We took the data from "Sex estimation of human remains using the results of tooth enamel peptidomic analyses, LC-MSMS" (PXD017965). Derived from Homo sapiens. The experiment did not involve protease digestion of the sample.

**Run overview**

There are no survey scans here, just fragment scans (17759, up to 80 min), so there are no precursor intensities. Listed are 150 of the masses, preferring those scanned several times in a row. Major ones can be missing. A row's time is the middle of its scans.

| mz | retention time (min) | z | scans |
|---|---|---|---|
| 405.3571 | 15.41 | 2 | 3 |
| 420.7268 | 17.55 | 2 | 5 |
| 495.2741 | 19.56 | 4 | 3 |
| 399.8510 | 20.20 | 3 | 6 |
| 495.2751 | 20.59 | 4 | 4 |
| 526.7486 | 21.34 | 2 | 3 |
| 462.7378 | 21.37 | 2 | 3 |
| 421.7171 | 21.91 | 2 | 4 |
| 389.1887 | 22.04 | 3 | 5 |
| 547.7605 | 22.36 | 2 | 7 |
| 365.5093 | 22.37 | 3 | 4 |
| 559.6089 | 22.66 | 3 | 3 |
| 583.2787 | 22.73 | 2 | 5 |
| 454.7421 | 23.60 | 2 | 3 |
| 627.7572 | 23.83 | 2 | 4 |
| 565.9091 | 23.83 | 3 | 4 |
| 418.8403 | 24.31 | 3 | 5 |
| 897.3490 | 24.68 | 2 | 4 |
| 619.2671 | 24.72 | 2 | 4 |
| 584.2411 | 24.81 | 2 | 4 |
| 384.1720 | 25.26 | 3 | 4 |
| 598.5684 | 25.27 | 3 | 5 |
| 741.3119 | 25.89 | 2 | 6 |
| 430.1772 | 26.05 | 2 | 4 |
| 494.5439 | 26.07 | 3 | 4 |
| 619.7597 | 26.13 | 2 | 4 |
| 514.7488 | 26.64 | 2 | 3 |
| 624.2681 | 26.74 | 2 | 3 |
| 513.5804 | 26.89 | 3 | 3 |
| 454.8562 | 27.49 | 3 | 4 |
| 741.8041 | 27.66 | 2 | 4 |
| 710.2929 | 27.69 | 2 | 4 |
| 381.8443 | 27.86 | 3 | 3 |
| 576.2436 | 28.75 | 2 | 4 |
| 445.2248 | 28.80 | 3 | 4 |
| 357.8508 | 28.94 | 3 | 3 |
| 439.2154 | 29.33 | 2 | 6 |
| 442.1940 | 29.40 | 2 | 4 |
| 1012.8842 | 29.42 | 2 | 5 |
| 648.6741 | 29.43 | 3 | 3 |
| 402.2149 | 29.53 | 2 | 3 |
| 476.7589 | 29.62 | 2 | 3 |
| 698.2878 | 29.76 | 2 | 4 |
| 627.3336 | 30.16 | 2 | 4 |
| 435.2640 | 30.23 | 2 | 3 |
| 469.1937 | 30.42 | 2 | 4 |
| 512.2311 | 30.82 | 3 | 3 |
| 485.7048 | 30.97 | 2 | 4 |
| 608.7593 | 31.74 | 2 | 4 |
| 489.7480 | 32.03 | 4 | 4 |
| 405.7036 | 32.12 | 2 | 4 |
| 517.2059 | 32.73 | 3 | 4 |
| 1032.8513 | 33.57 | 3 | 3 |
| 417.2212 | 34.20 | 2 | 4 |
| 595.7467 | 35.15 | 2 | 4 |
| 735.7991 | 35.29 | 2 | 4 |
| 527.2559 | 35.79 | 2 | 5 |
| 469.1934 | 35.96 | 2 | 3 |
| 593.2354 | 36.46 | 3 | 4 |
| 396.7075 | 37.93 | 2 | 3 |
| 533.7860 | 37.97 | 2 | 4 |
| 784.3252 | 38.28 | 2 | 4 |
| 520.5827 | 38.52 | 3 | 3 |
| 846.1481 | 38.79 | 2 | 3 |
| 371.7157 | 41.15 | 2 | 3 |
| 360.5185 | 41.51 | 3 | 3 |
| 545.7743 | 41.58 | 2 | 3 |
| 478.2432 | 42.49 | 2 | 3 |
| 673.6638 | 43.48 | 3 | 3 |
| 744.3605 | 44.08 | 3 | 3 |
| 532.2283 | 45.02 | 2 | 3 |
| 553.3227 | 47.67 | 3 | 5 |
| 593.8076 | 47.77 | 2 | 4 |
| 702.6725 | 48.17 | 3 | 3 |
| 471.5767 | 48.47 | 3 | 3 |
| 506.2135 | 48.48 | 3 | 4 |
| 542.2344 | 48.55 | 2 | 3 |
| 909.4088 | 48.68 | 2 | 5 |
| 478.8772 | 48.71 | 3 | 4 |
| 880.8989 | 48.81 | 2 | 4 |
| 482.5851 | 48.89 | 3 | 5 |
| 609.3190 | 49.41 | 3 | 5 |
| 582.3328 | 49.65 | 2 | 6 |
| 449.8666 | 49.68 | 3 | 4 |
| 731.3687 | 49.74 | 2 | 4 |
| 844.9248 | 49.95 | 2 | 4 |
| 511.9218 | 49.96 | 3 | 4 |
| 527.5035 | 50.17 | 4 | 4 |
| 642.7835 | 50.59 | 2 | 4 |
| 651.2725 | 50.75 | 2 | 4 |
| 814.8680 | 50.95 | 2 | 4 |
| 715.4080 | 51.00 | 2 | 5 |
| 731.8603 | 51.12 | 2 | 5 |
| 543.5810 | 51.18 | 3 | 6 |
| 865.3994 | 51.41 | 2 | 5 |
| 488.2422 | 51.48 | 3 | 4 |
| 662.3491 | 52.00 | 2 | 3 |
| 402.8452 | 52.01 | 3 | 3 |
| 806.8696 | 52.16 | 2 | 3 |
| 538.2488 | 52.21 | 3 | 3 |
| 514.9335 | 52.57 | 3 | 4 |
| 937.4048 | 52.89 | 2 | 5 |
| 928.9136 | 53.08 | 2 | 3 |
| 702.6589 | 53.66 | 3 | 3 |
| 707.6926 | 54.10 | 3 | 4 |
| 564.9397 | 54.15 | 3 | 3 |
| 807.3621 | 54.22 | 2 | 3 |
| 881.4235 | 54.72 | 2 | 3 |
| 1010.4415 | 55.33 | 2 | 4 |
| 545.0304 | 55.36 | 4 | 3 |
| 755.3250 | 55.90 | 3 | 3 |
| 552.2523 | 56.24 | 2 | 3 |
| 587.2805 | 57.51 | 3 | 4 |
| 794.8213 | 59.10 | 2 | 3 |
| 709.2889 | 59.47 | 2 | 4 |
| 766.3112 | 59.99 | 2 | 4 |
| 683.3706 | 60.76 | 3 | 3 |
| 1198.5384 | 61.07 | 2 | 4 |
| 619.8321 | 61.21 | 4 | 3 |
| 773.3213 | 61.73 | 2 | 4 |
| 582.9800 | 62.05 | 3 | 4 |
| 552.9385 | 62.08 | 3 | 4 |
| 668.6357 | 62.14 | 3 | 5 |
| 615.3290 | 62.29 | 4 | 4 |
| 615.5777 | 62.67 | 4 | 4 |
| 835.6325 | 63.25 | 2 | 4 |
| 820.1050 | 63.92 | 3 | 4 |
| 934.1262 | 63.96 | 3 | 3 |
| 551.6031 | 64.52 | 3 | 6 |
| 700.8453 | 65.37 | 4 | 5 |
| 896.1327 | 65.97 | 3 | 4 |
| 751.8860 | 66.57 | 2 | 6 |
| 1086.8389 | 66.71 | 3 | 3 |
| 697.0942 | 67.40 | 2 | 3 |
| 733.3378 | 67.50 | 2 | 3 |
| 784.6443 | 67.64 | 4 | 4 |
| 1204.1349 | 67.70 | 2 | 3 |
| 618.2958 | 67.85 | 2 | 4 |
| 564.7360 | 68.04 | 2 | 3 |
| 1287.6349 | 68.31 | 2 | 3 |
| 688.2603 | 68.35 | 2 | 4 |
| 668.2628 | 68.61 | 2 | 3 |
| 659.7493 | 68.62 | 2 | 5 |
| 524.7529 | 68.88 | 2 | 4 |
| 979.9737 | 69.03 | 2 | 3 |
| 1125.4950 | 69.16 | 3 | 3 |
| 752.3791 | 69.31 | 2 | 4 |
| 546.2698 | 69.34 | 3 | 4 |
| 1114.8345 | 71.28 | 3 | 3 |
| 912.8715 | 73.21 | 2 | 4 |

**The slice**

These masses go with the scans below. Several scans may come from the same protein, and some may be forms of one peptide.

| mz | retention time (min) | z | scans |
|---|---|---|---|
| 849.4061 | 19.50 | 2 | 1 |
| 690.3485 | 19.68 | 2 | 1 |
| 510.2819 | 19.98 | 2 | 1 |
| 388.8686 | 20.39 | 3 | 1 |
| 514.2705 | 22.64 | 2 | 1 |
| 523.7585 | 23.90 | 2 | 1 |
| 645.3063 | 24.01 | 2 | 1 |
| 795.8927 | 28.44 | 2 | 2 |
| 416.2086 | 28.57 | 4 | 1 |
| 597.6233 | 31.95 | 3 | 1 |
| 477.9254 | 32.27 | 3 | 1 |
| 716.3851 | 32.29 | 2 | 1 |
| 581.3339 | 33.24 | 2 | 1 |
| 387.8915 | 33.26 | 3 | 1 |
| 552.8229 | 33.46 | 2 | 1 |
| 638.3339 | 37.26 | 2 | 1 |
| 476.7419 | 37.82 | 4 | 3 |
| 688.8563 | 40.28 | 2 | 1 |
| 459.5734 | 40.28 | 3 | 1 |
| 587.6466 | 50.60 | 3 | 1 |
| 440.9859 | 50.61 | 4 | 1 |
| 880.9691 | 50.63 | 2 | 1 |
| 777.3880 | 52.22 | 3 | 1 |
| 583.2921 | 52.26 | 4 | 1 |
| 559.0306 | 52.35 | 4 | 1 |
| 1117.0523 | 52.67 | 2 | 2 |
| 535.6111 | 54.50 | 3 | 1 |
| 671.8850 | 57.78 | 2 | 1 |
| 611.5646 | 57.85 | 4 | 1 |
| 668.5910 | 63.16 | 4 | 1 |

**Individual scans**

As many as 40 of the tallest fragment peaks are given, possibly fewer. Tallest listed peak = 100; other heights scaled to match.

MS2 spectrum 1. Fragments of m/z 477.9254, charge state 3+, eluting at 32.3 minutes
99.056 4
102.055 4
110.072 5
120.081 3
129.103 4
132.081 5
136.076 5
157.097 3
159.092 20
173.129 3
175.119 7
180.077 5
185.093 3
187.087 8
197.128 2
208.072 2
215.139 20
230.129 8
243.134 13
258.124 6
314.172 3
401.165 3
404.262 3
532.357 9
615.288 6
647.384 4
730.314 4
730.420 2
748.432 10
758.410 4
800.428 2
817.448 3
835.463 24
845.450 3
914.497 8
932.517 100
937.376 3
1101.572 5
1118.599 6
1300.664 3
Assignments: 175.119 -> y1 +R; 404.262 -> y3 +TK; 532.357 -> y4 +K; 647.384 -> y5 +D; 748.432 -> y6 +T; 835.463 -> y7 +S; 932.517 -> y8 +P; 1118.599 -> y9 +W; 243.134 -> b2 +LE; 314.172 -> b3 +A; 730.420 -> y6-H2O; 817.448 -> y7-H2O; 1101.572 -> y9-NH3; 1300.664 -> y11-H2O; 215.139 -> a2; 157.097 -> int. PS-CO; 185.093 -> int. PS; 230.129 -> int. AW-CO; 258.124 -> int. AW; 401.165 -> int. PSTD; 102.055 -> imm(E); 159.092 -> imm(W)
Leading candidate: LEAWPSTDKTKR
Reliability: 0.99
Source protein: Amelogenin, X isoform (AMELX, Q99217)

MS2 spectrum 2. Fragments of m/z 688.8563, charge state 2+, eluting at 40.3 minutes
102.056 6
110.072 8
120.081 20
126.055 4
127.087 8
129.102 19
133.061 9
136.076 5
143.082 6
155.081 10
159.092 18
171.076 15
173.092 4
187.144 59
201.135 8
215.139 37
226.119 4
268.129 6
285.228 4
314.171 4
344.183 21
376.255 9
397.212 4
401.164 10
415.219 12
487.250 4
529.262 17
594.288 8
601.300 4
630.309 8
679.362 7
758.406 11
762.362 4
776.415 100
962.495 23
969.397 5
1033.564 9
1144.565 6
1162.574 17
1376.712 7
Assignments: 376.255 -> y3 +KTK; 679.362 -> y6 +STD; 776.415 -> y7 +P; 962.495 -> y8 +W; 1162.574 -> y10 +EA; 215.139 -> b2 +TL; 344.183 -> b3 +E; 415.219 -> b4 +A; 601.300 -> b5 +W; 129.102 -> y1-H2O; 758.406 -> y7-H2O; 1144.565 -> y10-H2O; 397.212 -> b4-H2O; 187.144 -> a2; 1376.712 -> precursor; 314.171 -> int. LEA; 401.164 -> int. PSTD; 529.262 -> int. PSTDK; 630.309 -> int. PSTDKT; 102.056 -> imm(E); 159.092 -> imm(W)
Leading candidate: TLEAWPSTDKTK
Reliability: 0.99
Source protein: Amelogenin, X isoform (AMELX, Q99217)

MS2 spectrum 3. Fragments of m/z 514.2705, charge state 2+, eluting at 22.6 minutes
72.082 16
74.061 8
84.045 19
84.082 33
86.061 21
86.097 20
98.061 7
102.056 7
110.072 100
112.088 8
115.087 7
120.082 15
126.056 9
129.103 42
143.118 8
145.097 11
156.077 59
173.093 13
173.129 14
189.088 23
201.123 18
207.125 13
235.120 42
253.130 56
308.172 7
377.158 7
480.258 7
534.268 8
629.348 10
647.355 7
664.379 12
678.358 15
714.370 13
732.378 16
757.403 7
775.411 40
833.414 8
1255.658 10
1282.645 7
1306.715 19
Assignments: 156.077 -> y1 +H; 253.130 -> y2 +P; 732.378 -> y6; 534.268 -> b5; 647.355 -> b6 +L; 775.411 -> b7 +Q; 235.120 -> y2-H2O; 714.370 -> y6-H2O; 629.348 -> b6-H2O; 757.403 -> b7-H2O; 480.258 -> int. HTLQ; 678.358 -> int. PTHTLQ; 74.061 -> imm(T); 84.045 -> imm(Q-NH3); 86.097 -> imm(L/I); 110.072 -> imm(H)
Leading candidate: PPTHTLQPH
Reliability: 0.99
Source protein: Amelogenin, X isoform (AMELX, Q99217)

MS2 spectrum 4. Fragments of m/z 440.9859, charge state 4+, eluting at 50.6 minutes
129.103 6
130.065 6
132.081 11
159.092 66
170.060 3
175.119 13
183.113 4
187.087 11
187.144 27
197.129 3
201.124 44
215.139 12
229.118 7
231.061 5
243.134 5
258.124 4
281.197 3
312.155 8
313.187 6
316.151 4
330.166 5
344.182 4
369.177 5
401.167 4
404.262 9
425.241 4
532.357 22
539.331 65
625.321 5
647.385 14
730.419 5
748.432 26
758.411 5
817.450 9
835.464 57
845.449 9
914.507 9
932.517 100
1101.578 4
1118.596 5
Relative to scan 1, this peptide measures about 329.16 Da heavier. Shared peaks include that scan's y1, y3, y4, y5, y6, y7, y8 and y9.
Assignments: 175.119 -> y1 +R; 404.262 -> y3 +TK; 532.357 -> y4 +K; 647.385 -> y5 +D; 748.432 -> y6 +T; 835.464 -> y7 +S; 932.517 -> y8 +P; 1118.596 -> y9 +W; 229.118 -> b2 +DL; 330.166 -> b3 +T; 730.419 -> y6-H2O; 817.450 -> y7-H2O; 914.507 -> y8-H2O; 1101.578 -> y9-NH3; 312.155 -> b3-H2O; 425.241 -> b4-H2O; 625.321 -> b6-H2O; 201.124 -> a2; 187.144 -> int. LT-CO; 197.129 -> int. LT-H2O; 215.139 -> int. LT; 243.134 -> int. LE; 258.124 -> int. AW; 344.182 -> int. TLE; 401.167 -> int. PSTD; 159.092 -> imm(W)
Leading candidate: DLTLEAWPSTDKTKR
Reliability: 0.99
Source protein: Amelogenin, X isoform (AMELX, Q99217)

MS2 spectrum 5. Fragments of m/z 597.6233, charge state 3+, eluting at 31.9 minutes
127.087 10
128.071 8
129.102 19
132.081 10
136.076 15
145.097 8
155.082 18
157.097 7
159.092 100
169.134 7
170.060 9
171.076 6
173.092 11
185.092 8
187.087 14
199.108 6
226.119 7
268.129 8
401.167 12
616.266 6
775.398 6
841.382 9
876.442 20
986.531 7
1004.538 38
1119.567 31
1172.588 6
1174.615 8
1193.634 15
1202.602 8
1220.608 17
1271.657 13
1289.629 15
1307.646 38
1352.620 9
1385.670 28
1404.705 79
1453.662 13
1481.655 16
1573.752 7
Assignments: 775.398 -> y6; 876.442 -> y7 +T; 1004.538 -> y8 +K; 1119.567 -> y9 +D; 1220.608 -> y10 +T; 1307.646 -> y11 +S; 1404.705 -> y12 +P; 986.531 -> y8-H2O; 1202.602 -> y10-H2O; 1289.629 -> y11-H2O; 1573.752 -> y13-NH3; 173.092 -> a2; 157.097 -> int. PS-CO; 185.092 -> int. PS; 401.167 -> int. PSTD; 159.092 -> imm(W)
Leading candidate: EAWPSTDKTKREEVD
Reliability: 0.99
Source protein: Amelogenin, X isoform (AMELX, Q99217)

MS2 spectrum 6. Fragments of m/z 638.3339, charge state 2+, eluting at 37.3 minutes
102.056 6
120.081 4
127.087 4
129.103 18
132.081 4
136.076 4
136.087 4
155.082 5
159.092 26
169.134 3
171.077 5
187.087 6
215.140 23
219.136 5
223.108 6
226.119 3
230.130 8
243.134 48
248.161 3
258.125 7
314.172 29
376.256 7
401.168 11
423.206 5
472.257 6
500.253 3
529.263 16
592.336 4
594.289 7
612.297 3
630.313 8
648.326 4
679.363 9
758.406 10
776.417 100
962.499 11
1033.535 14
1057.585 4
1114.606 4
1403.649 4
Relative to scan 2, this peptide measures about 101.04 Da lighter. The peaks in common include that scan's y3, y6, y7 and y8. Shifted by that mass: scan 2's b3 to 243.134 (b2 here), b4 to 314.172 (b3 here), b5 to 500.253 (b4 here).
Assignments: 248.161 -> y2 +TK; 376.256 -> y3 +K; 592.336 -> y5 +TD; 679.363 -> y6 +S; 776.417 -> y7 +P; 962.499 -> y8 +W; 1033.535 -> y9 +A; 243.134 -> b2 +LE; 314.172 -> b3 +A; 500.253 -> b4 +W; 129.103 -> y1-H2O; 758.406 -> y7-H2O; 215.140 -> a2; 472.257 -> a4; 230.130 -> int. AW-CO; 258.125 -> int. AW; 401.168 -> int. PSTD; 529.263 -> int. PSTDK; 630.313 -> int. PSTDKT; 102.056 -> imm(E); 159.092 -> imm(W)
Leading candidate: LEAWPSTDKTK
Reliability: 0.99
Source protein: Amelogenin, X isoform (AMELX, Q99217)

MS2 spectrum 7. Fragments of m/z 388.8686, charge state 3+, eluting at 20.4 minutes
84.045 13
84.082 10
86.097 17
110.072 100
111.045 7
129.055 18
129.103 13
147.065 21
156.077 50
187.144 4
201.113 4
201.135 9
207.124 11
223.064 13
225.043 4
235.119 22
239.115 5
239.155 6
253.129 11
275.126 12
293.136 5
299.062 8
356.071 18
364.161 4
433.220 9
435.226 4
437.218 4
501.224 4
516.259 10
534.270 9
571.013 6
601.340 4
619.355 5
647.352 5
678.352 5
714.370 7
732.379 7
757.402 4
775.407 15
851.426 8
Compared with scan 3, this peptide measures about 137.06 Da heavier. Recurring here: that scan's b5, b6, b7 and y1.
Assignments: 156.077 -> y1 +H; 293.136 -> y2 +H; 732.379 -> y6; 435.226 -> y7++ +H; 433.220 -> b4; 534.270 -> b5 +T; 647.352 -> b6 +L; 775.407 -> b7 +Q; 275.126 -> y2-H2O; 501.224 -> y4-NH3; 714.370 -> y6-H2O; 851.426 -> y7-H2O; 516.259 -> b5-H2O; 757.402 -> b7-H2O; 619.355 -> a6; 207.124 -> int. PH-CO; 235.119 -> int. PH; 239.115 -> int. TH; 437.218 -> int. PTHT; 84.045 -> imm(Q-NH3); 86.097 -> imm(L/I); 110.072 -> imm(H)
Leading candidate: PPTHTLQPHH
Reliability: 0.99
Source protein: Amelogenin, X isoform (AMELX, Q99217)

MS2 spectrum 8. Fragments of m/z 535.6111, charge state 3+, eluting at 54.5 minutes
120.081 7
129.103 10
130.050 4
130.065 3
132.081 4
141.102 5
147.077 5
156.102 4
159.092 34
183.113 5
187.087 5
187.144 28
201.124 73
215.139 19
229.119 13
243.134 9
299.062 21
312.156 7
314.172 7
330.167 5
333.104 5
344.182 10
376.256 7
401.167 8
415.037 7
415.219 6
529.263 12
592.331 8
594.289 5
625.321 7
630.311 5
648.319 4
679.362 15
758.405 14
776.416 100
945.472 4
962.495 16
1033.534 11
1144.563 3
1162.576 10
Compared with scan 4, this peptide measures about 156.10 Da lighter. Recurring here: scan 4's b2 and b3. Moved by the same mass: that scan's y4 to 376.256 (y3 here), y6 to 592.331 (y5 here), y7 to 679.362 (y6 here), y8 to 776.416 (y7 here), y9 to 962.495 (y8 here).
Assignments: 376.256 -> y3 +KTK; 592.331 -> y5 +TD; 679.362 -> y6 +S; 776.416 -> y7 +P; 962.495 -> y8 +W; 1033.534 -> y9 +A; 1162.576 -> y10 +E; 229.119 -> b2 +DL; 330.167 -> b3 +T; 129.103 -> y1-H2O; 758.405 -> y7-H2O; 945.472 -> y8-NH3; 1144.563 -> y10-H2O; 312.156 -> b3-H2O; 625.321 -> b6-H2O; 201.124 -> a2; 187.144 -> int. LT-CO; 215.139 -> int. LT; 243.134 -> int. LE; 314.172 -> int. LEA; 344.182 -> int. TLE; 401.167 -> int. PSTD; 415.219 -> int. TLEA; 529.263 -> int. PSTDK; 630.311 -> int. PSTDKT; 159.092 -> imm(W)
Leading candidate: DLTLEAWPSTDKTK
Reliability: 0.99
Source protein: Amelogenin, X isoform (AMELX, Q99217)

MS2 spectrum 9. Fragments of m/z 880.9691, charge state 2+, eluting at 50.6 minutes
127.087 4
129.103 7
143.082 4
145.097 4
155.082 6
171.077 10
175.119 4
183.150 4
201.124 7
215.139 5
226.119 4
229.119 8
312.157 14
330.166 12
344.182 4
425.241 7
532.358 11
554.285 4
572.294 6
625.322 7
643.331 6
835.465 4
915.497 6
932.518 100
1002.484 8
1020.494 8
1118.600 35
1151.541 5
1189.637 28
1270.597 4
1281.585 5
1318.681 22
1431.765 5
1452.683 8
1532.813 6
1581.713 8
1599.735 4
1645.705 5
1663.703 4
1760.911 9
The same neutral mass as scan 4, at another charge and at about the same time. Recurring here: scan 4's b2, b3, y1, y4, y7, y8 and y9.
Assignments: 175.119 -> y1 +R; 532.358 -> y4 +KTK; 835.465 -> y7 +STD; 932.518 -> y8 +P; 1118.600 -> y9 +W; 1189.637 -> y10 +A; 1318.681 -> y11 +E; 1431.765 -> y12 +L; 1532.813 -> y13 +T; 229.119 -> b2 +DL; 330.166 -> b3 +T; 572.294 -> b5 +LE; 643.331 -> b6 +A; 915.497 -> y8-NH3; 312.157 -> b3-H2O; 425.241 -> b4-H2O; 554.285 -> b5-H2O; 625.322 -> b6-H2O; 201.124 -> a2; 1760.911 -> precursor; 215.139 -> int. LT; 344.182 -> int. TLE
Leading candidate: DLTLEAWPSTDKTKR
Reliability: 0.90
Source protein: Amelogenin, X isoform (AMELX, Q99217)

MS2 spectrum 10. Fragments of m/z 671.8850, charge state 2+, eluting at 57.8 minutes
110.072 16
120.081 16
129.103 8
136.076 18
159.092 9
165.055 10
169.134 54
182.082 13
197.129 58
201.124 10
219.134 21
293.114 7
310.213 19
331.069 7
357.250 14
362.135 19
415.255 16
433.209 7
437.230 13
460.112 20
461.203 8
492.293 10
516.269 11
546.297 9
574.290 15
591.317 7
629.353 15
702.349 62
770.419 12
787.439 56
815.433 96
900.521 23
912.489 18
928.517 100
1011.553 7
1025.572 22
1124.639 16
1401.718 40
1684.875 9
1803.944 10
Assignments: 219.134 -> y2 +LS; 415.255 -> y4 +PV; 437.230 -> b3 +WLH; 574.290 -> b4 +H; 702.349 -> b5 +Q; 815.433 -> b6 +I; 928.517 -> b7 +I; 1025.572 -> b8 +P; 1124.639 -> b9 +V; 201.124 -> y2-H2O; 546.297 -> a4; 787.439 -> a6; 900.521 -> a7; 169.134 -> int. PV-CO; 197.129 -> int. PV; 310.213 -> int. IPV; 492.293 -> int. HQII; 516.269 -> int. LHHQ; 110.072 -> imm(H); 159.092 -> imm(W)
Leading candidate: WLHHQIIPVLS
Reliability: 0.99
Source protein: Amelogenin, X isoform (AMELX, Q99217)

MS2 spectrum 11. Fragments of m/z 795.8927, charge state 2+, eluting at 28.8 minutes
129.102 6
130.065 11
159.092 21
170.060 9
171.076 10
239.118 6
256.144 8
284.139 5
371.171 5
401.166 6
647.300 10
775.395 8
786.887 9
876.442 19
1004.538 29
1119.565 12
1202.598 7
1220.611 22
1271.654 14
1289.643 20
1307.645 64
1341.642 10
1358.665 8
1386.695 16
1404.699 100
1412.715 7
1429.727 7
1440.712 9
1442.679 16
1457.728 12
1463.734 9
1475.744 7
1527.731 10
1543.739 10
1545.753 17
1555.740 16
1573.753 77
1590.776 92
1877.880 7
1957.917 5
Compared with scan 5, the neutral mass is about 200.08 Da lighter. Recurring here: that scan's y6, y7, y8, y9, y10, y11 and y12.
Assignments: 647.300 -> y5; 775.395 -> y6 +K; 876.442 -> y7 +T; 1004.538 -> y8 +K; 1119.565 -> y9 +D; 1220.611 -> y10 +T; 1307.645 -> y11 +S; 1404.699 -> y12 +P; 284.139 -> b2 +WP; 371.171 -> b3 +S; 1358.665 -> b11; 1457.728 -> b12 +V; 1202.598 -> y10-H2O; 1289.643 -> y11-H2O; 1386.695 -> y12-H2O; 1341.642 -> b11-NH3; 1440.712 -> b12-NH3; 256.144 -> a2; 786.887 -> precursor-H2O++; 1590.776 -> precursor; 401.166 -> int. PSTD; 159.092 -> imm(W)
Leading candidate: WPSTDKTKREEVD
Reliability: 0.99
Source protein: Amelogenin, X isoform (AMELX, Q99217)

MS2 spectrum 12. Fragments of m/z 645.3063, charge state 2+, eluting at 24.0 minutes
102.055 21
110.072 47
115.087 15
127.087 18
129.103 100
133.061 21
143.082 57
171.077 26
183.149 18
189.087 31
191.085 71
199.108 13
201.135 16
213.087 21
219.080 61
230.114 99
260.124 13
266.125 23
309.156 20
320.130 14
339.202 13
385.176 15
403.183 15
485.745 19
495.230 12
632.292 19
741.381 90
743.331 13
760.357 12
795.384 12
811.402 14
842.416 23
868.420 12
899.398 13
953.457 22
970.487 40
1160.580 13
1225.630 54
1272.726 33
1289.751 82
Assignments: 133.061 -> y1 +N; 230.114 -> y2 +P; 495.230 -> y4 +HQ; 632.292 -> y5 +H; 760.357 -> y6 +Q; 970.487 -> y8 +PI; 485.745 -> y8++; 219.080 -> b2 +SM; 320.130 -> b3 +T; 795.384 -> b7; 213.087 -> y2-NH3; 743.331 -> y6-NH3; 953.457 -> y8-NH3; 191.085 -> a2; 339.202 -> int. PIQ; 403.183 -> int. QHH; 741.381 -> int. PIQHHQ; 110.072 -> imm(H)
Leading candidate: SMTPIQHHQPN
Reliability: 0.99
Source protein: Amelogenin, X isoform (AMELX, Q99217)

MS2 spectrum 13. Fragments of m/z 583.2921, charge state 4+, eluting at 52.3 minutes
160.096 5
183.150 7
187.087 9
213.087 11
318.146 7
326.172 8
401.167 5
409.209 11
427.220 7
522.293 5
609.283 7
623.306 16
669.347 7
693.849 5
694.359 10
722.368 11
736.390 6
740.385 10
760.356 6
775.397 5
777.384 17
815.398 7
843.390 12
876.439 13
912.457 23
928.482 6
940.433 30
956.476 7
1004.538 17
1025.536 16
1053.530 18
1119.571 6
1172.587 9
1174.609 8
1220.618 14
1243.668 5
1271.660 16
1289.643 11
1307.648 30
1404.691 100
Relative to scan 5, this peptide measures about 539.29 Da heavier. Recurring here: that scan's y6, y7, y8, y9, y10, y11 and y12.
Assignments: 775.397 -> y6; 876.439 -> y7 +T; 1004.538 -> y8 +K; 1119.571 -> y9 +D; 1220.618 -> y10 +T; 1307.648 -> y11 +S; 1404.691 -> y12 +P; 213.087 -> b2 +PD; 326.172 -> b3 +L; 427.220 -> b4 +T; 669.347 -> b6 +LE; 740.385 -> b7 +A; 1289.643 -> y11-H2O; 693.849 -> y12-H2O++; 409.209 -> b4-H2O; 522.293 -> b5-H2O; 722.368 -> b7-H2O; 401.167 -> int. PSTD
Leading candidate: PDLTLEAWPSTDKTKREEVD
Reliability: 0.99
Source protein: Amelogenin, X isoform (AMELX, Q99217)

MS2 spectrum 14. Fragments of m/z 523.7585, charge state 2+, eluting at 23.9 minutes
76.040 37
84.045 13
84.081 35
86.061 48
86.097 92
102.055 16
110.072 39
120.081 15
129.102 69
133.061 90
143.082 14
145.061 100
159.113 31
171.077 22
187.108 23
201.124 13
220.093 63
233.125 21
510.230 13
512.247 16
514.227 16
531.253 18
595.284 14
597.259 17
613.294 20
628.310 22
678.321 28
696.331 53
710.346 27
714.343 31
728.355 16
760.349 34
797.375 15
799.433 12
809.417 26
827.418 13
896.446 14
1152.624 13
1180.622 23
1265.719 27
Assignments: 76.040 -> y1 +G; 133.061 -> y2 +G; 220.093 -> y3 +S; 187.108 -> b2 +VS; 512.247 -> b5 +TSH; 613.294 -> b6 +T; 714.343 -> b7 +T; 595.284 -> b6-H2O; 696.331 -> b7-H2O; 809.417 -> b8-H2O; 896.446 -> b9-H2O; 159.113 -> a2; 145.061 -> int. SG; 201.124 -> int. IS; 86.097 -> imm(L/I); 110.072 -> imm(H)
Leading candidate: VSTSHTTISGG
Reliability: 0.99
Source protein: Keratin, type II cytoskeletal 1 (KRT1, P04264) (or a close relative), a common contaminant

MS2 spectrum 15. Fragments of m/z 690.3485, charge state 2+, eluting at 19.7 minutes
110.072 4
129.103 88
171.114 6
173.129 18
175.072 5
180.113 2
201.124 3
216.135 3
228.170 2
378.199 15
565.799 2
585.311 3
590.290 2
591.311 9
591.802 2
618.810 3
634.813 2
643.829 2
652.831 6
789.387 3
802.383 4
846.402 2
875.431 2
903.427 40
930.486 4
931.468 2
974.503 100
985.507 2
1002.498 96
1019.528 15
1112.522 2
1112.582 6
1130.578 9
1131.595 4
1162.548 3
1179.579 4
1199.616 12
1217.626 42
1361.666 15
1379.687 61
Assignments: 378.199 -> y4; 591.311 -> y7 +GGV; 1179.579 -> y14; 590.290 -> y14++; 201.124 -> b2 +SI; 789.387 -> b9; 846.402 -> b10 +G; 903.427 -> b11 +G; 1002.498 -> b12 +V; 565.799 -> b13++ +K; 1217.626 -> b14 +S; 652.831 -> b15++ +S; 1162.548 -> y14-NH3; 1112.582 -> b13-H2O; 1199.616 -> b14-H2O; 643.829 -> b15-H2O++; 173.129 -> a2; 875.431 -> a11; 974.503 -> a12; 1379.687 -> precursor; 171.114 -> int. IG; 175.072 -> int. SS; 216.135 -> int. KS; 228.170 -> int. VK
Leading candidate: SIGGRGSSSGGVKSSG
Reliability: 0.99
Source protein: Keratin, type II cytoskeletal 1 (KRT1, P04264) (or a close relative), a common contaminant

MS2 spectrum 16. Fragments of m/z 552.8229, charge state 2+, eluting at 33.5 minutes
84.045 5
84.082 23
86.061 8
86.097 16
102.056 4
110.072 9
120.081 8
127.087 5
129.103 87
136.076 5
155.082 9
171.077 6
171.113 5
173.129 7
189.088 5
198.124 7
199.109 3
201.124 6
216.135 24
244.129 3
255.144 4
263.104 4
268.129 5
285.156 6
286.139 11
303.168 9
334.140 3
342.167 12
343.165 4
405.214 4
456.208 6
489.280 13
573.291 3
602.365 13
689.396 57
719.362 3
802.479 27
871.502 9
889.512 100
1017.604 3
Assignments: 489.280 -> y5; 602.365 -> y6 +I; 689.396 -> y7 +S; 889.512 -> y9 +SI; 1017.604 -> y10 +K; 216.135 -> b2 +SK; 303.168 -> b3 +S; 871.502 -> y9-H2O; 198.124 -> b2-H2O; 199.109 -> b2-NH3; 285.156 -> b3-H2O; 286.139 -> b3-NH3; 171.113 -> int. VA; 173.129 -> int. SI-CO; 201.124 -> int. SI; 84.082 -> imm(K-NH3); 86.097 -> imm(L/I)
Leading candidate: SKSISISVARG
Reliability: 0.99
Source protein: Keratin, type II cytoskeletal 1 (KRT1, P04264) (or a close relative), a common contaminant

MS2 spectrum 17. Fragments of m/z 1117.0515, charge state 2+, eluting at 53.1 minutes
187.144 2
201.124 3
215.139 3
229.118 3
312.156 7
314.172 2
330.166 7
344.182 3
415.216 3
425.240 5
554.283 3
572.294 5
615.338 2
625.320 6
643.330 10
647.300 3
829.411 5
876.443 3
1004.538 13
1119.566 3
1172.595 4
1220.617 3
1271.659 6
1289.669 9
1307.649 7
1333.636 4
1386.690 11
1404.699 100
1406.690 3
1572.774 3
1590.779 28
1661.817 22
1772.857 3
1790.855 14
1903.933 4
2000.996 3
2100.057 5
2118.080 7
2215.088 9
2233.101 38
Against scan 13, the neutral mass is about 97.05 Da lighter. The peaks in common include that scan's y7, y8, y9, y10, y11 and y12. Shifted by that mass: scan 13's b3 to 229.118 (b2 here), b4 to 330.166 (b3 here), b6 to 572.294 (b5 here), b7 to 643.330 (b6 here).
Assignments: 647.300 -> y5; 876.443 -> y7 +TK; 1004.538 -> y8 +K; 1119.566 -> y9 +D; 1220.617 -> y10 +T; 1307.649 -> y11 +S; 1404.699 -> y12 +P; 1590.779 -> y13 +W; 1661.817 -> y14 +A; 1790.855 -> y15 +E; 1903.933 -> y16 +L; 2118.080 -> y18 +LT; 229.118 -> b2 +DL; 330.166 -> b3 +T; 572.294 -> b5 +LE; 643.330 -> b6 +A; 829.411 -> b7 +W; 2000.996 -> b17; 2100.057 -> b18 +V; 1386.690 -> y12-H2O; 1572.774 -> y13-H2O; 1772.857 -> y15-H2O; 312.156 -> b3-H2O; 425.240 -> b4-H2O; 554.283 -> b5-H2O; 625.320 -> b6-H2O; 201.124 -> a2; 615.338 -> a6; 2233.101 -> precursor; 187.144 -> int. LT-CO; 215.139 -> int. LT; 314.172 -> int. LEA; 344.182 -> int. TLE
Leading candidate: DLTLEAWPSTDKTKREEVD
Reliability: 0.99
Source protein: Amelogenin, X isoform (AMELX, Q99217)

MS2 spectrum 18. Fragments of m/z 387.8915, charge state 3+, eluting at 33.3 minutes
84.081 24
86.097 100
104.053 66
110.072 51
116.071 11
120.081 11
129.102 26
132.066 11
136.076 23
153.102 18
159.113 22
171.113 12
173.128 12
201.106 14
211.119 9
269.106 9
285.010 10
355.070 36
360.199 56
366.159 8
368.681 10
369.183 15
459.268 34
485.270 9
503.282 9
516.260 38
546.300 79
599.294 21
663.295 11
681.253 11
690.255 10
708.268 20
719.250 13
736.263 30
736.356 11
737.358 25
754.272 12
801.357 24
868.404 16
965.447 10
Assignments: 360.199 -> y4; 459.268 -> y5 +V; 546.300 -> y6 +S; 503.282 -> b5; 485.270 -> b5-H2O; 84.081 -> imm(K-NH3); 86.097 -> imm(L/I)
Leading candidate: SKSISISVARGG
Reliability: 0.90
Source protein: Keratin, type II cytoskeletal 1 (KRT1, P04264) (or a close relative), a common contaminant

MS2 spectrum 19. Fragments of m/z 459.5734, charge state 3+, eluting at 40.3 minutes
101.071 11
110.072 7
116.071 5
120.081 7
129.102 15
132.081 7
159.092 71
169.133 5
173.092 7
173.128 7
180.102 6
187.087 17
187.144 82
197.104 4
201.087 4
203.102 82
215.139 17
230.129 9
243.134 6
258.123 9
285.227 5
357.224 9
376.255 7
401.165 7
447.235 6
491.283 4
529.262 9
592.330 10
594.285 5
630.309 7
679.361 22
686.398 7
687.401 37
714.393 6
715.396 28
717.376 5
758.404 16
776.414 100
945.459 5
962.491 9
Same neutral mass as scan 2, at another charge and at about the same time. Recurring here: that scan's b2, y3, y6, y7 and y8.
Assignments: 376.255 -> y3 +KTK; 491.283 -> y4 +D; 592.330 -> y5 +T; 679.361 -> y6 +S; 776.414 -> y7 +P; 962.491 -> y8 +W; 215.139 -> b2 +TL; 129.102 -> y1-H2O; 116.071 -> y2-NH3++; 758.404 -> y7-H2O; 945.459 -> y8-NH3; 187.144 -> a2; 173.092 -> int. EA-CO; 201.087 -> int. EA; 230.129 -> int. AW-CO; 243.134 -> int. LE; 258.123 -> int. AW; 401.165 -> int. PSTD; 529.262 -> int. PSTDK; 630.309 -> int. PSTDKT; 159.092 -> imm(W)
Leading candidate: TLEAWPSTDKTK
Reliability: 0.99
Source protein: Amelogenin, X isoform (AMELX, Q99217)

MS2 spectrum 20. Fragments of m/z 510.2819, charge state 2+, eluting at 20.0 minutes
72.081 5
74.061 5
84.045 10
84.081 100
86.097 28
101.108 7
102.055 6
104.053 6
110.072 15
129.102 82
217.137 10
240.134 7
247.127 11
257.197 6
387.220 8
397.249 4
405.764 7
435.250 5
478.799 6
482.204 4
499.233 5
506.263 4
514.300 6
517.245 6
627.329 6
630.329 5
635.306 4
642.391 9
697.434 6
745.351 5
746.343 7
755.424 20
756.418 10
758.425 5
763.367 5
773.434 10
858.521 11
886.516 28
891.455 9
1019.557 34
Assignments: 247.127 -> y2 +LD; 506.263 -> y4 +KM; 635.306 -> y5 +E; 763.367 -> y6 +Q; 891.455 -> y7 +K; 257.197 -> b2 +KK; 514.300 -> b4 +QE; 642.391 -> b5 +K; 773.434 -> b6 +M; 387.220 -> b6++; 886.516 -> b7 +L; 745.351 -> y6-H2O; 746.343 -> y6-NH3; 755.424 -> b6-H2O; 435.250 -> b7-NH3++; 101.108 -> a1; 858.521 -> a7; 1019.557 -> precursor; 517.245 -> int. QEKM; 84.045 -> imm(E-H2O); 84.081 -> imm(K-NH3); 86.097 -> imm(L/I); 102.055 -> imm(E); 104.053 -> imm(M)
Leading candidate: KKQEKMLD
Reliability: 0.99
Source protein: Pleiotrophin (PTN, P21246)

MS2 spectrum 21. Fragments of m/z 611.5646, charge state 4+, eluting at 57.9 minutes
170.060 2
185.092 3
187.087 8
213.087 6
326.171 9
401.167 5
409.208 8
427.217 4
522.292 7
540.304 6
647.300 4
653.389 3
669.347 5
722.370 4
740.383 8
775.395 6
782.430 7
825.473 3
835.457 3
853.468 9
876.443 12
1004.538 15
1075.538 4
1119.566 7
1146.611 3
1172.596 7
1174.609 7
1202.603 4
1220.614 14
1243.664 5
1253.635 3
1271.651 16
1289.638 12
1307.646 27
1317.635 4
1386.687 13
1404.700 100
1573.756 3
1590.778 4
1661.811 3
Compared with scan 13, this peptide measures about 113.09 Da heavier. Recurring here: scan 13's y6, y7, y8, y9, y10, y11 and y12. Moved by the same mass: that scan's b2 to 326.171 (b3 here), b4 to 540.304 (b5 here), b6 to 782.430 (b7 here), b7 to 853.468 (b8 here).
Assignments: 647.300 -> y5; 775.395 -> y6 +K; 876.443 -> y7 +T; 1004.538 -> y8 +K; 1119.566 -> y9 +D; 1220.614 -> y10 +T; 1307.646 -> y11 +S; 1404.700 -> y12 +P; 1590.778 -> y13 +W; 1661.811 -> y14 +A; 326.171 -> b3 +LPD; 540.304 -> b5 +LT; 653.389 -> b6 +L; 782.430 -> b7 +E; 853.468 -> b8 +A; 1202.603 -> y10-H2O; 1289.638 -> y11-H2O; 1386.687 -> y12-H2O; 1573.756 -> y13-NH3; 522.292 -> b5-H2O; 835.457 -> b8-H2O; 825.473 -> a8; 185.092 -> int. PS; 213.087 -> int. PD; 401.167 -> int. PSTD; 427.217 -> int. PDLT; 669.347 -> int. PDLTLE
Leading candidate: LPDLTLEAWPSTDKTKREEVD
Reliability: 0.95
Source protein: Amelogenin, X isoform (AMELX, Q99217)

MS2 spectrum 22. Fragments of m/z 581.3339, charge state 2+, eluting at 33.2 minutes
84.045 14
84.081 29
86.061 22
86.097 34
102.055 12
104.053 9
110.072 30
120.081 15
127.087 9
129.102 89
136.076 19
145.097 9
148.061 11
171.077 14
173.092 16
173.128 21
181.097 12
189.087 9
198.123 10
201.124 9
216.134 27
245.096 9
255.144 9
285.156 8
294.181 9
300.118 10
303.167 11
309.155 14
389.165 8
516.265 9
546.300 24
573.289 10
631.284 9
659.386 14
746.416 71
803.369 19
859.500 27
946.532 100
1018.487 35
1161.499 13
Relative to scan 16, the neutral mass is about 57.02 Da heavier. Recurring here: that scan's b2 and b3. Moved by the same mass: scan 16's y5 to 546.300 (y6 here), y6 to 659.386 (y7 here), y7 to 746.416 (y8 here), y9 to 946.532 (y10 here).
Assignments: 546.300 -> y6; 659.386 -> y7 +I; 746.416 -> y8 +S; 859.500 -> y9 +I; 946.532 -> y10 +S; 216.134 -> b2 +SK; 303.167 -> b3 +S; 198.123 -> b2-H2O; 285.156 -> b3-H2O; 84.081 -> imm(K-NH3); 86.097 -> imm(L/I)
Leading candidate: SKSISISVARGG
Reliability: 0.90
Source protein: Keratin, type II cytoskeletal 1 (KRT1, P04264) (or a close relative), a common contaminant

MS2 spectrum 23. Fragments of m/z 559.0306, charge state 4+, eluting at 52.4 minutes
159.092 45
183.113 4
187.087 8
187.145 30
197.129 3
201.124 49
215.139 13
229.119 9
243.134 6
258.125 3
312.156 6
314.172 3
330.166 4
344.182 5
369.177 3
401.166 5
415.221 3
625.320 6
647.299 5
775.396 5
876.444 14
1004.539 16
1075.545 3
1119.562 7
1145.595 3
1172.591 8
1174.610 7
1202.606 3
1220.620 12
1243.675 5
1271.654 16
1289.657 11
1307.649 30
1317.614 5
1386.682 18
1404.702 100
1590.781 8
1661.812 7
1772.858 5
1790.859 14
The same neutral mass as scan 17, at another charge. Shared peaks include that scan's y8, y9, y10, y11, y12, y13, y14 and y15.
Assignments: 647.299 -> y5; 775.396 -> y6 +K; 876.444 -> y7 +T; 1004.539 -> y8 +K; 1119.562 -> y9 +D; 1220.620 -> y10 +T; 1307.649 -> y11 +S; 1404.702 -> y12 +P; 1590.781 -> y13 +W; 1661.812 -> y14 +A; 1790.859 -> y15 +E; 229.119 -> b2 +DL; 330.166 -> b3 +T; 1202.606 -> y10-H2O; 1386.682 -> y12-H2O; 1772.858 -> y15-H2O; 312.156 -> b3-H2O; 625.320 -> b6-H2O; 201.124 -> a2; 187.145 -> int. LT-CO; 197.129 -> int. LT-H2O; 215.139 -> int. LT; 243.134 -> int. LE; 258.125 -> int. AW; 314.172 -> int. LEA; 344.182 -> int. TLE; 401.166 -> int. PSTD; 415.221 -> int. TLEA; 159.092 -> imm(W)
Leading candidate: DLTLEAWPSTDKTKREEVD
Reliability: 0.99
Source protein: Amelogenin, X isoform (AMELX, Q99217)

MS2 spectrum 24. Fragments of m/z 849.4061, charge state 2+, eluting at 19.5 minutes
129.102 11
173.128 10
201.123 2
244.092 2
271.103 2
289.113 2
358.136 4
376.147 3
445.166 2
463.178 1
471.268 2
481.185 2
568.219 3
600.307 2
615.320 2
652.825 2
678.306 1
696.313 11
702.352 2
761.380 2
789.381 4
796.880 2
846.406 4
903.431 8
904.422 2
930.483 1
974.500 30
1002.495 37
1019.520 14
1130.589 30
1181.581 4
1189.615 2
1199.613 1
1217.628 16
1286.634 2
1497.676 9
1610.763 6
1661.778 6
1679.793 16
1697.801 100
Relative to scan 15, the neutral mass is about 318.12 Da heavier. The peaks in common include scan 15's b2, b9, b10, b11, b12, b14 and b15++. Shifted by that mass: scan 15's y4 to 696.313 (y8 here), y14 to 1497.676 (y18 here).
Assignments: 481.185 -> y6; 568.219 -> y7 +S; 696.313 -> y8 +K; 1497.676 -> y18; 1610.763 -> y19 +I; 201.123 -> b2 +SI; 471.268 -> b5 +GGR; 615.320 -> b7 +GS; 702.352 -> b8 +S; 789.381 -> b9 +S; 846.406 -> b10 +G; 903.431 -> b11 +G; 1002.495 -> b12 +V; 1130.589 -> b13 +K; 1217.628 -> b14 +S; 652.825 -> b15++ +S; 796.880 -> b19++; 376.147 -> y5-H2O; 463.178 -> y6-H2O; 678.306 -> y8-H2O; 1199.613 -> b14-H2O; 600.307 -> b14-H2O++; 1286.634 -> b15-H2O; 173.128 -> a2; 974.500 -> a12; 1697.801 -> precursor; 289.113 -> int. SSGG
Leading candidate: SIGGRGSSSGGVKSSGGSSS
Reliability: 0.99
Source protein: Keratin, type II cytoskeletal 1 (KRT1, P04264) (or a close relative), a common contaminant

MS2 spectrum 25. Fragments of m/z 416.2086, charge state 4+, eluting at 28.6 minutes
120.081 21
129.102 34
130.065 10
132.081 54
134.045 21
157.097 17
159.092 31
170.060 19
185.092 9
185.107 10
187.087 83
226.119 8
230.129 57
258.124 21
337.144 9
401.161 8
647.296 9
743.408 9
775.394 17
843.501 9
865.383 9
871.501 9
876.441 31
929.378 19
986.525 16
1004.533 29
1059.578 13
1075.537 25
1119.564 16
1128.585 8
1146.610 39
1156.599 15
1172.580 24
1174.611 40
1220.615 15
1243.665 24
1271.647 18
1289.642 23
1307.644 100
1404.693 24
Relative to scan 11, this peptide measures about 71.03 Da heavier. The peaks in common include scan 11's y5, y6, y7, y8, y9, y10, y11 and y12.
Assignments: 134.045 -> y1 +D; 647.296 -> y5; 775.394 -> y6 +K; 876.441 -> y7 +T; 1004.533 -> y8 +K; 1119.564 -> y9 +D; 1220.615 -> y10 +T; 1307.644 -> y11 +S; 1404.693 -> y12 +P; 258.124 -> b2 +AW; 986.525 -> y8-H2O; 1289.642 -> y11-H2O; 230.129 -> a2; 157.097 -> int. PS-CO; 185.092 -> int. PS; 159.092 -> imm(W)
Leading candidate: AWPSTDKTKREEVD
Reliability: 0.99
Source protein: Amelogenin, X isoform (AMELX, Q99217)

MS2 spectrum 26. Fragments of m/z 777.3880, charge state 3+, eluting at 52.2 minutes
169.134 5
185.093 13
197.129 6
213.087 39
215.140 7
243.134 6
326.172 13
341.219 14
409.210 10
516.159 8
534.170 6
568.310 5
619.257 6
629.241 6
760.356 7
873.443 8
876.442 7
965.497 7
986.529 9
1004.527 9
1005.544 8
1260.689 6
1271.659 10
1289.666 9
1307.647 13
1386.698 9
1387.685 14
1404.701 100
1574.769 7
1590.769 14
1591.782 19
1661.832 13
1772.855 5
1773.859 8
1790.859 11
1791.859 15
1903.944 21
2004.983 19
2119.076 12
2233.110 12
Same neutral mass as scan 13, in a different charge state and at about the same time. Recurring here: scan 13's b2, b3, y7, y11 and y12.
Assignments: 876.442 -> y7; 1307.647 -> y11; 1404.701 -> y12 +P; 1590.769 -> y13 +W; 1790.859 -> y15 +EA; 1903.944 -> y16 +L; 2004.983 -> y17 +T; 2233.110 -> y19 +DL; 213.087 -> b2 +PD; 326.172 -> b3 +L; 986.529 -> y8-H2O; 1386.698 -> y12-H2O; 1387.685 -> y12-NH3; 1772.855 -> y15-H2O; 409.210 -> b4-H2O; 185.093 -> a2; 197.129 -> int. LT-H2O; 215.140 -> int. LT; 243.134 -> int. LE; 1591.782 -> y13 M+1; 1773.859 -> y15-H2O M+1; 1791.859 -> y15 M+1
Leading candidate: PDLTLEAWPSTDKTKREEVD
Reliability: 0.99
Source protein: Amelogenin, X isoform (AMELX, Q99217)

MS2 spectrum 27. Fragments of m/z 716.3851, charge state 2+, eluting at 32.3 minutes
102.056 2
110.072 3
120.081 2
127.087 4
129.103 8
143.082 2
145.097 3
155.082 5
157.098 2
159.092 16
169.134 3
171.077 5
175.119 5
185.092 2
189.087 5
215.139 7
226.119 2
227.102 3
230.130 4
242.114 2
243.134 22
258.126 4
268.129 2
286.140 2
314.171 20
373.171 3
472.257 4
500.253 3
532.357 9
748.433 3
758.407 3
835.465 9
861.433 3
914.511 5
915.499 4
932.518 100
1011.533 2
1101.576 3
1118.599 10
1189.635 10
The same neutral mass as scan 1, at another charge and at about the same time. Shared peaks include that scan's b2, b3, y1, y4, y6, y7, y8 and y9.
Assignments: 175.119 -> y1 +R; 532.357 -> y4 +KTK; 748.433 -> y6 +TD; 835.465 -> y7 +S; 932.518 -> y8 +P; 1118.599 -> y9 +W; 1189.635 -> y10 +A; 243.134 -> b2 +LE; 314.171 -> b3 +A; 500.253 -> b4 +W; 914.511 -> y8-H2O; 915.499 -> y8-NH3; 1101.576 -> y9-NH3; 215.139 -> a2; 472.257 -> a4; 157.098 -> int. PS-CO; 171.077 -> int. ST-H2O; 185.092 -> int. PS; 189.087 -> int. ST; 230.130 -> int. AW-CO; 258.126 -> int. AW; 268.129 -> int. PST-H2O; 286.140 -> int. PST; 102.056 -> imm(E); 159.092 -> imm(W)
Leading candidate: LEAWPSTDKTKR
Reliability: 0.99
Source protein: Amelogenin, X isoform (AMELX, Q99217)

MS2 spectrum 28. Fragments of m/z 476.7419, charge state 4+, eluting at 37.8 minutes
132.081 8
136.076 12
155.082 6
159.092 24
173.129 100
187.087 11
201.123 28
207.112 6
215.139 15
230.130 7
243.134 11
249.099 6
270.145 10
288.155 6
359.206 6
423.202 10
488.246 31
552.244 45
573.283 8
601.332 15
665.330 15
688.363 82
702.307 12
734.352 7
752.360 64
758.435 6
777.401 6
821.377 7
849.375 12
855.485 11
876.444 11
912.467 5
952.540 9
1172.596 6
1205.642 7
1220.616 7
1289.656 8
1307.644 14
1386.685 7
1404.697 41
Compared with scan 5, this peptide measures about 113.09 Da heavier. Recurring here: scan 5's y7, y10, y11 and y12.
Assignments: 876.444 -> y7; 1220.616 -> y10 +TDK; 1307.644 -> y11 +S; 1404.697 -> y12 +P; 243.134 -> b2 +LE; 1386.685 -> y12-H2O; 215.139 -> a2; 159.092 -> imm(W)
Leading candidate: LEAWPSTDKTKREEVD
Reliability: 0.90
Source protein: Amelogenin, X isoform (AMELX, Q99217)

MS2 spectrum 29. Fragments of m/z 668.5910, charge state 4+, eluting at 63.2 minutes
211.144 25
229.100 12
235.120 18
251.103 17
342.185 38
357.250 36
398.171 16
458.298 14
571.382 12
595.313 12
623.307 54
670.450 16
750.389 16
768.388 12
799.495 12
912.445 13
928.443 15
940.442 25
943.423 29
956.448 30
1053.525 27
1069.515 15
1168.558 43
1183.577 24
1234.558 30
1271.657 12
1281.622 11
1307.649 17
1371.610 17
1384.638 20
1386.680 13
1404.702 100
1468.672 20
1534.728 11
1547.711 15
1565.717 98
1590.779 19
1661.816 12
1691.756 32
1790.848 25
Relative to scan 21, this peptide measures about 228.11 Da heavier. Recurring here: scan 21's y11, y12, y13 and y14.
Assignments: 1307.649 -> y11; 1404.702 -> y12 +P; 1590.779 -> y13 +W; 1661.816 -> y14 +A; 1790.848 -> y15 +E; 229.100 -> b2 +PM; 342.185 -> b3 +L; 768.388 -> b7; 1386.680 -> y12-H2O; 750.389 -> b7-H2O
Leading candidate: PMLPDLTLEAWPSTDKTKREEVD
Reliability: 0.90
Source protein: Amelogenin, X isoform (AMELX, Q99217)

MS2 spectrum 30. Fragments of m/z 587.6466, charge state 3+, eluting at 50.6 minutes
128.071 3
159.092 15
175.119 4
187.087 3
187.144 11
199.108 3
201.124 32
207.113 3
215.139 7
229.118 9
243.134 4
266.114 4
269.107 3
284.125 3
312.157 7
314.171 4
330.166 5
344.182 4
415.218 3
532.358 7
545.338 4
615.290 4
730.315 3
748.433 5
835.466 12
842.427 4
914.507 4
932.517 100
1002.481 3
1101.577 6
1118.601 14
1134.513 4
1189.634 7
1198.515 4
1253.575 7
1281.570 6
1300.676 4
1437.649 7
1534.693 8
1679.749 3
Same neutral mass as scan 4, at another charge and at about the same time. Shared peaks include scan 4's b2, b3, y1, y4, y6, y7, y8 and y9.
Assignments: 175.119 -> y1 +R; 532.358 -> y4 +KTK; 748.433 -> y6 +TD; 835.466 -> y7 +S; 932.517 -> y8 +P; 1118.601 -> y9 +W; 1189.634 -> y10 +A; 229.118 -> b2 +DL; 330.166 -> b3 +T; 914.507 -> y8-H2O; 1101.577 -> y9-NH3; 1300.676 -> y11-H2O; 312.157 -> b3-H2O; 201.124 -> a2; 187.144 -> int. LT-CO; 215.139 -> int. LT; 243.134 -> int. LE; 314.171 -> int. LEA; 344.182 -> int. TLE; 415.218 -> int. TLEA; 159.092 -> imm(W)
Leading candidate: DLTLEAWPSTDKTKR
Reliability: 0.99
Source protein: Amelogenin, X isoform (AMELX, Q99217)

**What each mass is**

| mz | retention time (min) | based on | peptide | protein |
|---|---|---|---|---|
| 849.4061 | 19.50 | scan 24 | SIGGRGSSSGGVKSSGGSSS | KRT1 (or a close relative), a contaminant |
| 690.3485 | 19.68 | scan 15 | SIGGRGSSSGGVKSSG | KRT1 (or a close relative), a contaminant |
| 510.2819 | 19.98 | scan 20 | KKQEKMLD | PTN |
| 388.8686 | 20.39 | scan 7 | PPTHTLQPHH | AMELX |
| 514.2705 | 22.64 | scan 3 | PPTHTLQPH | AMELX |
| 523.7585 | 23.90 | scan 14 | VSTSHTTISGG | KRT1 (or a close relative), a contaminant |
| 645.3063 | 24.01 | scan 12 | SMTPIQHHQPN | AMELX |
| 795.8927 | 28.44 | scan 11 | WPSTDKTKREEVD | AMELX |
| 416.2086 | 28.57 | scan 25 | AWPSTDKTKREEVD | AMELX |
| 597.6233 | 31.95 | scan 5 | EAWPSTDKTKREEVD | AMELX |
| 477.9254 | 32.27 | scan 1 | LEAWPSTDKTKR | AMELX |
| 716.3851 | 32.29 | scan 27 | LEAWPSTDKTKR | AMELX |
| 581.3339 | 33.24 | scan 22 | SKSISISVARGG | KRT1 (or a close relative), a contaminant |
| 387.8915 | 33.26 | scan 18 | SKSISISVARGG | KRT1 (or a close relative), a contaminant |
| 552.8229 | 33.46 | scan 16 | SKSISISVARG | KRT1 (or a close relative), a contaminant |
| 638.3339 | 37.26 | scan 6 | LEAWPSTDKTK | AMELX |
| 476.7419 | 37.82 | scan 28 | LEAWPSTDKTKREEVD | AMELX |
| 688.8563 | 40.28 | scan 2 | TLEAWPSTDKTK | AMELX |
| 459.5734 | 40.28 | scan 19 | TLEAWPSTDKTK | AMELX |
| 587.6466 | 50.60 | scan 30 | DLTLEAWPSTDKTKR | AMELX |
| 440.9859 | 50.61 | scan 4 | DLTLEAWPSTDKTKR | AMELX |
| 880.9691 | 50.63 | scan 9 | DLTLEAWPSTDKTKR | AMELX |
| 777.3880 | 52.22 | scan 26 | PDLTLEAWPSTDKTKREEVD | AMELX |
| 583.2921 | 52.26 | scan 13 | PDLTLEAWPSTDKTKREEVD | AMELX |
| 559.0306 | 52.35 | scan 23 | DLTLEAWPSTDKTKREEVD | AMELX |
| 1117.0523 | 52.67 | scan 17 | DLTLEAWPSTDKTKREEVD | AMELX |
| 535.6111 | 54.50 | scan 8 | DLTLEAWPSTDKTK | AMELX |
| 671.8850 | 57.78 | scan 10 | WLHHQIIPVLS | AMELX |
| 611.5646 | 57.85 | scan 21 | LPDLTLEAWPSTDKTKREEVD | AMELX |
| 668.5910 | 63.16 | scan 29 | PMLPDLTLEAWPSTDKTKREEVD | AMELX |

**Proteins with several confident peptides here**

- Scans 1, 2, 3, 4, 5, 6, 7, 8, 9, 10, 11, 12, 13, 17, 19, 21, 23, 25, 26, 27, 28, 29 and 30: 17 peptides of Amelogenin, X isoform (AMELX, Q99217). These scans cover residues 60-70, 74-83, 108-118 and 169-191 of its 191 residues.
- Scans 14, 15, 16, 18, 22 and 24: 5 peptides of Keratin, type II cytoskeletal 1 (KRT1, P04264), a common contaminant. These scans cover residues 73-84, 505-515 and 612-631 of its 644 residues.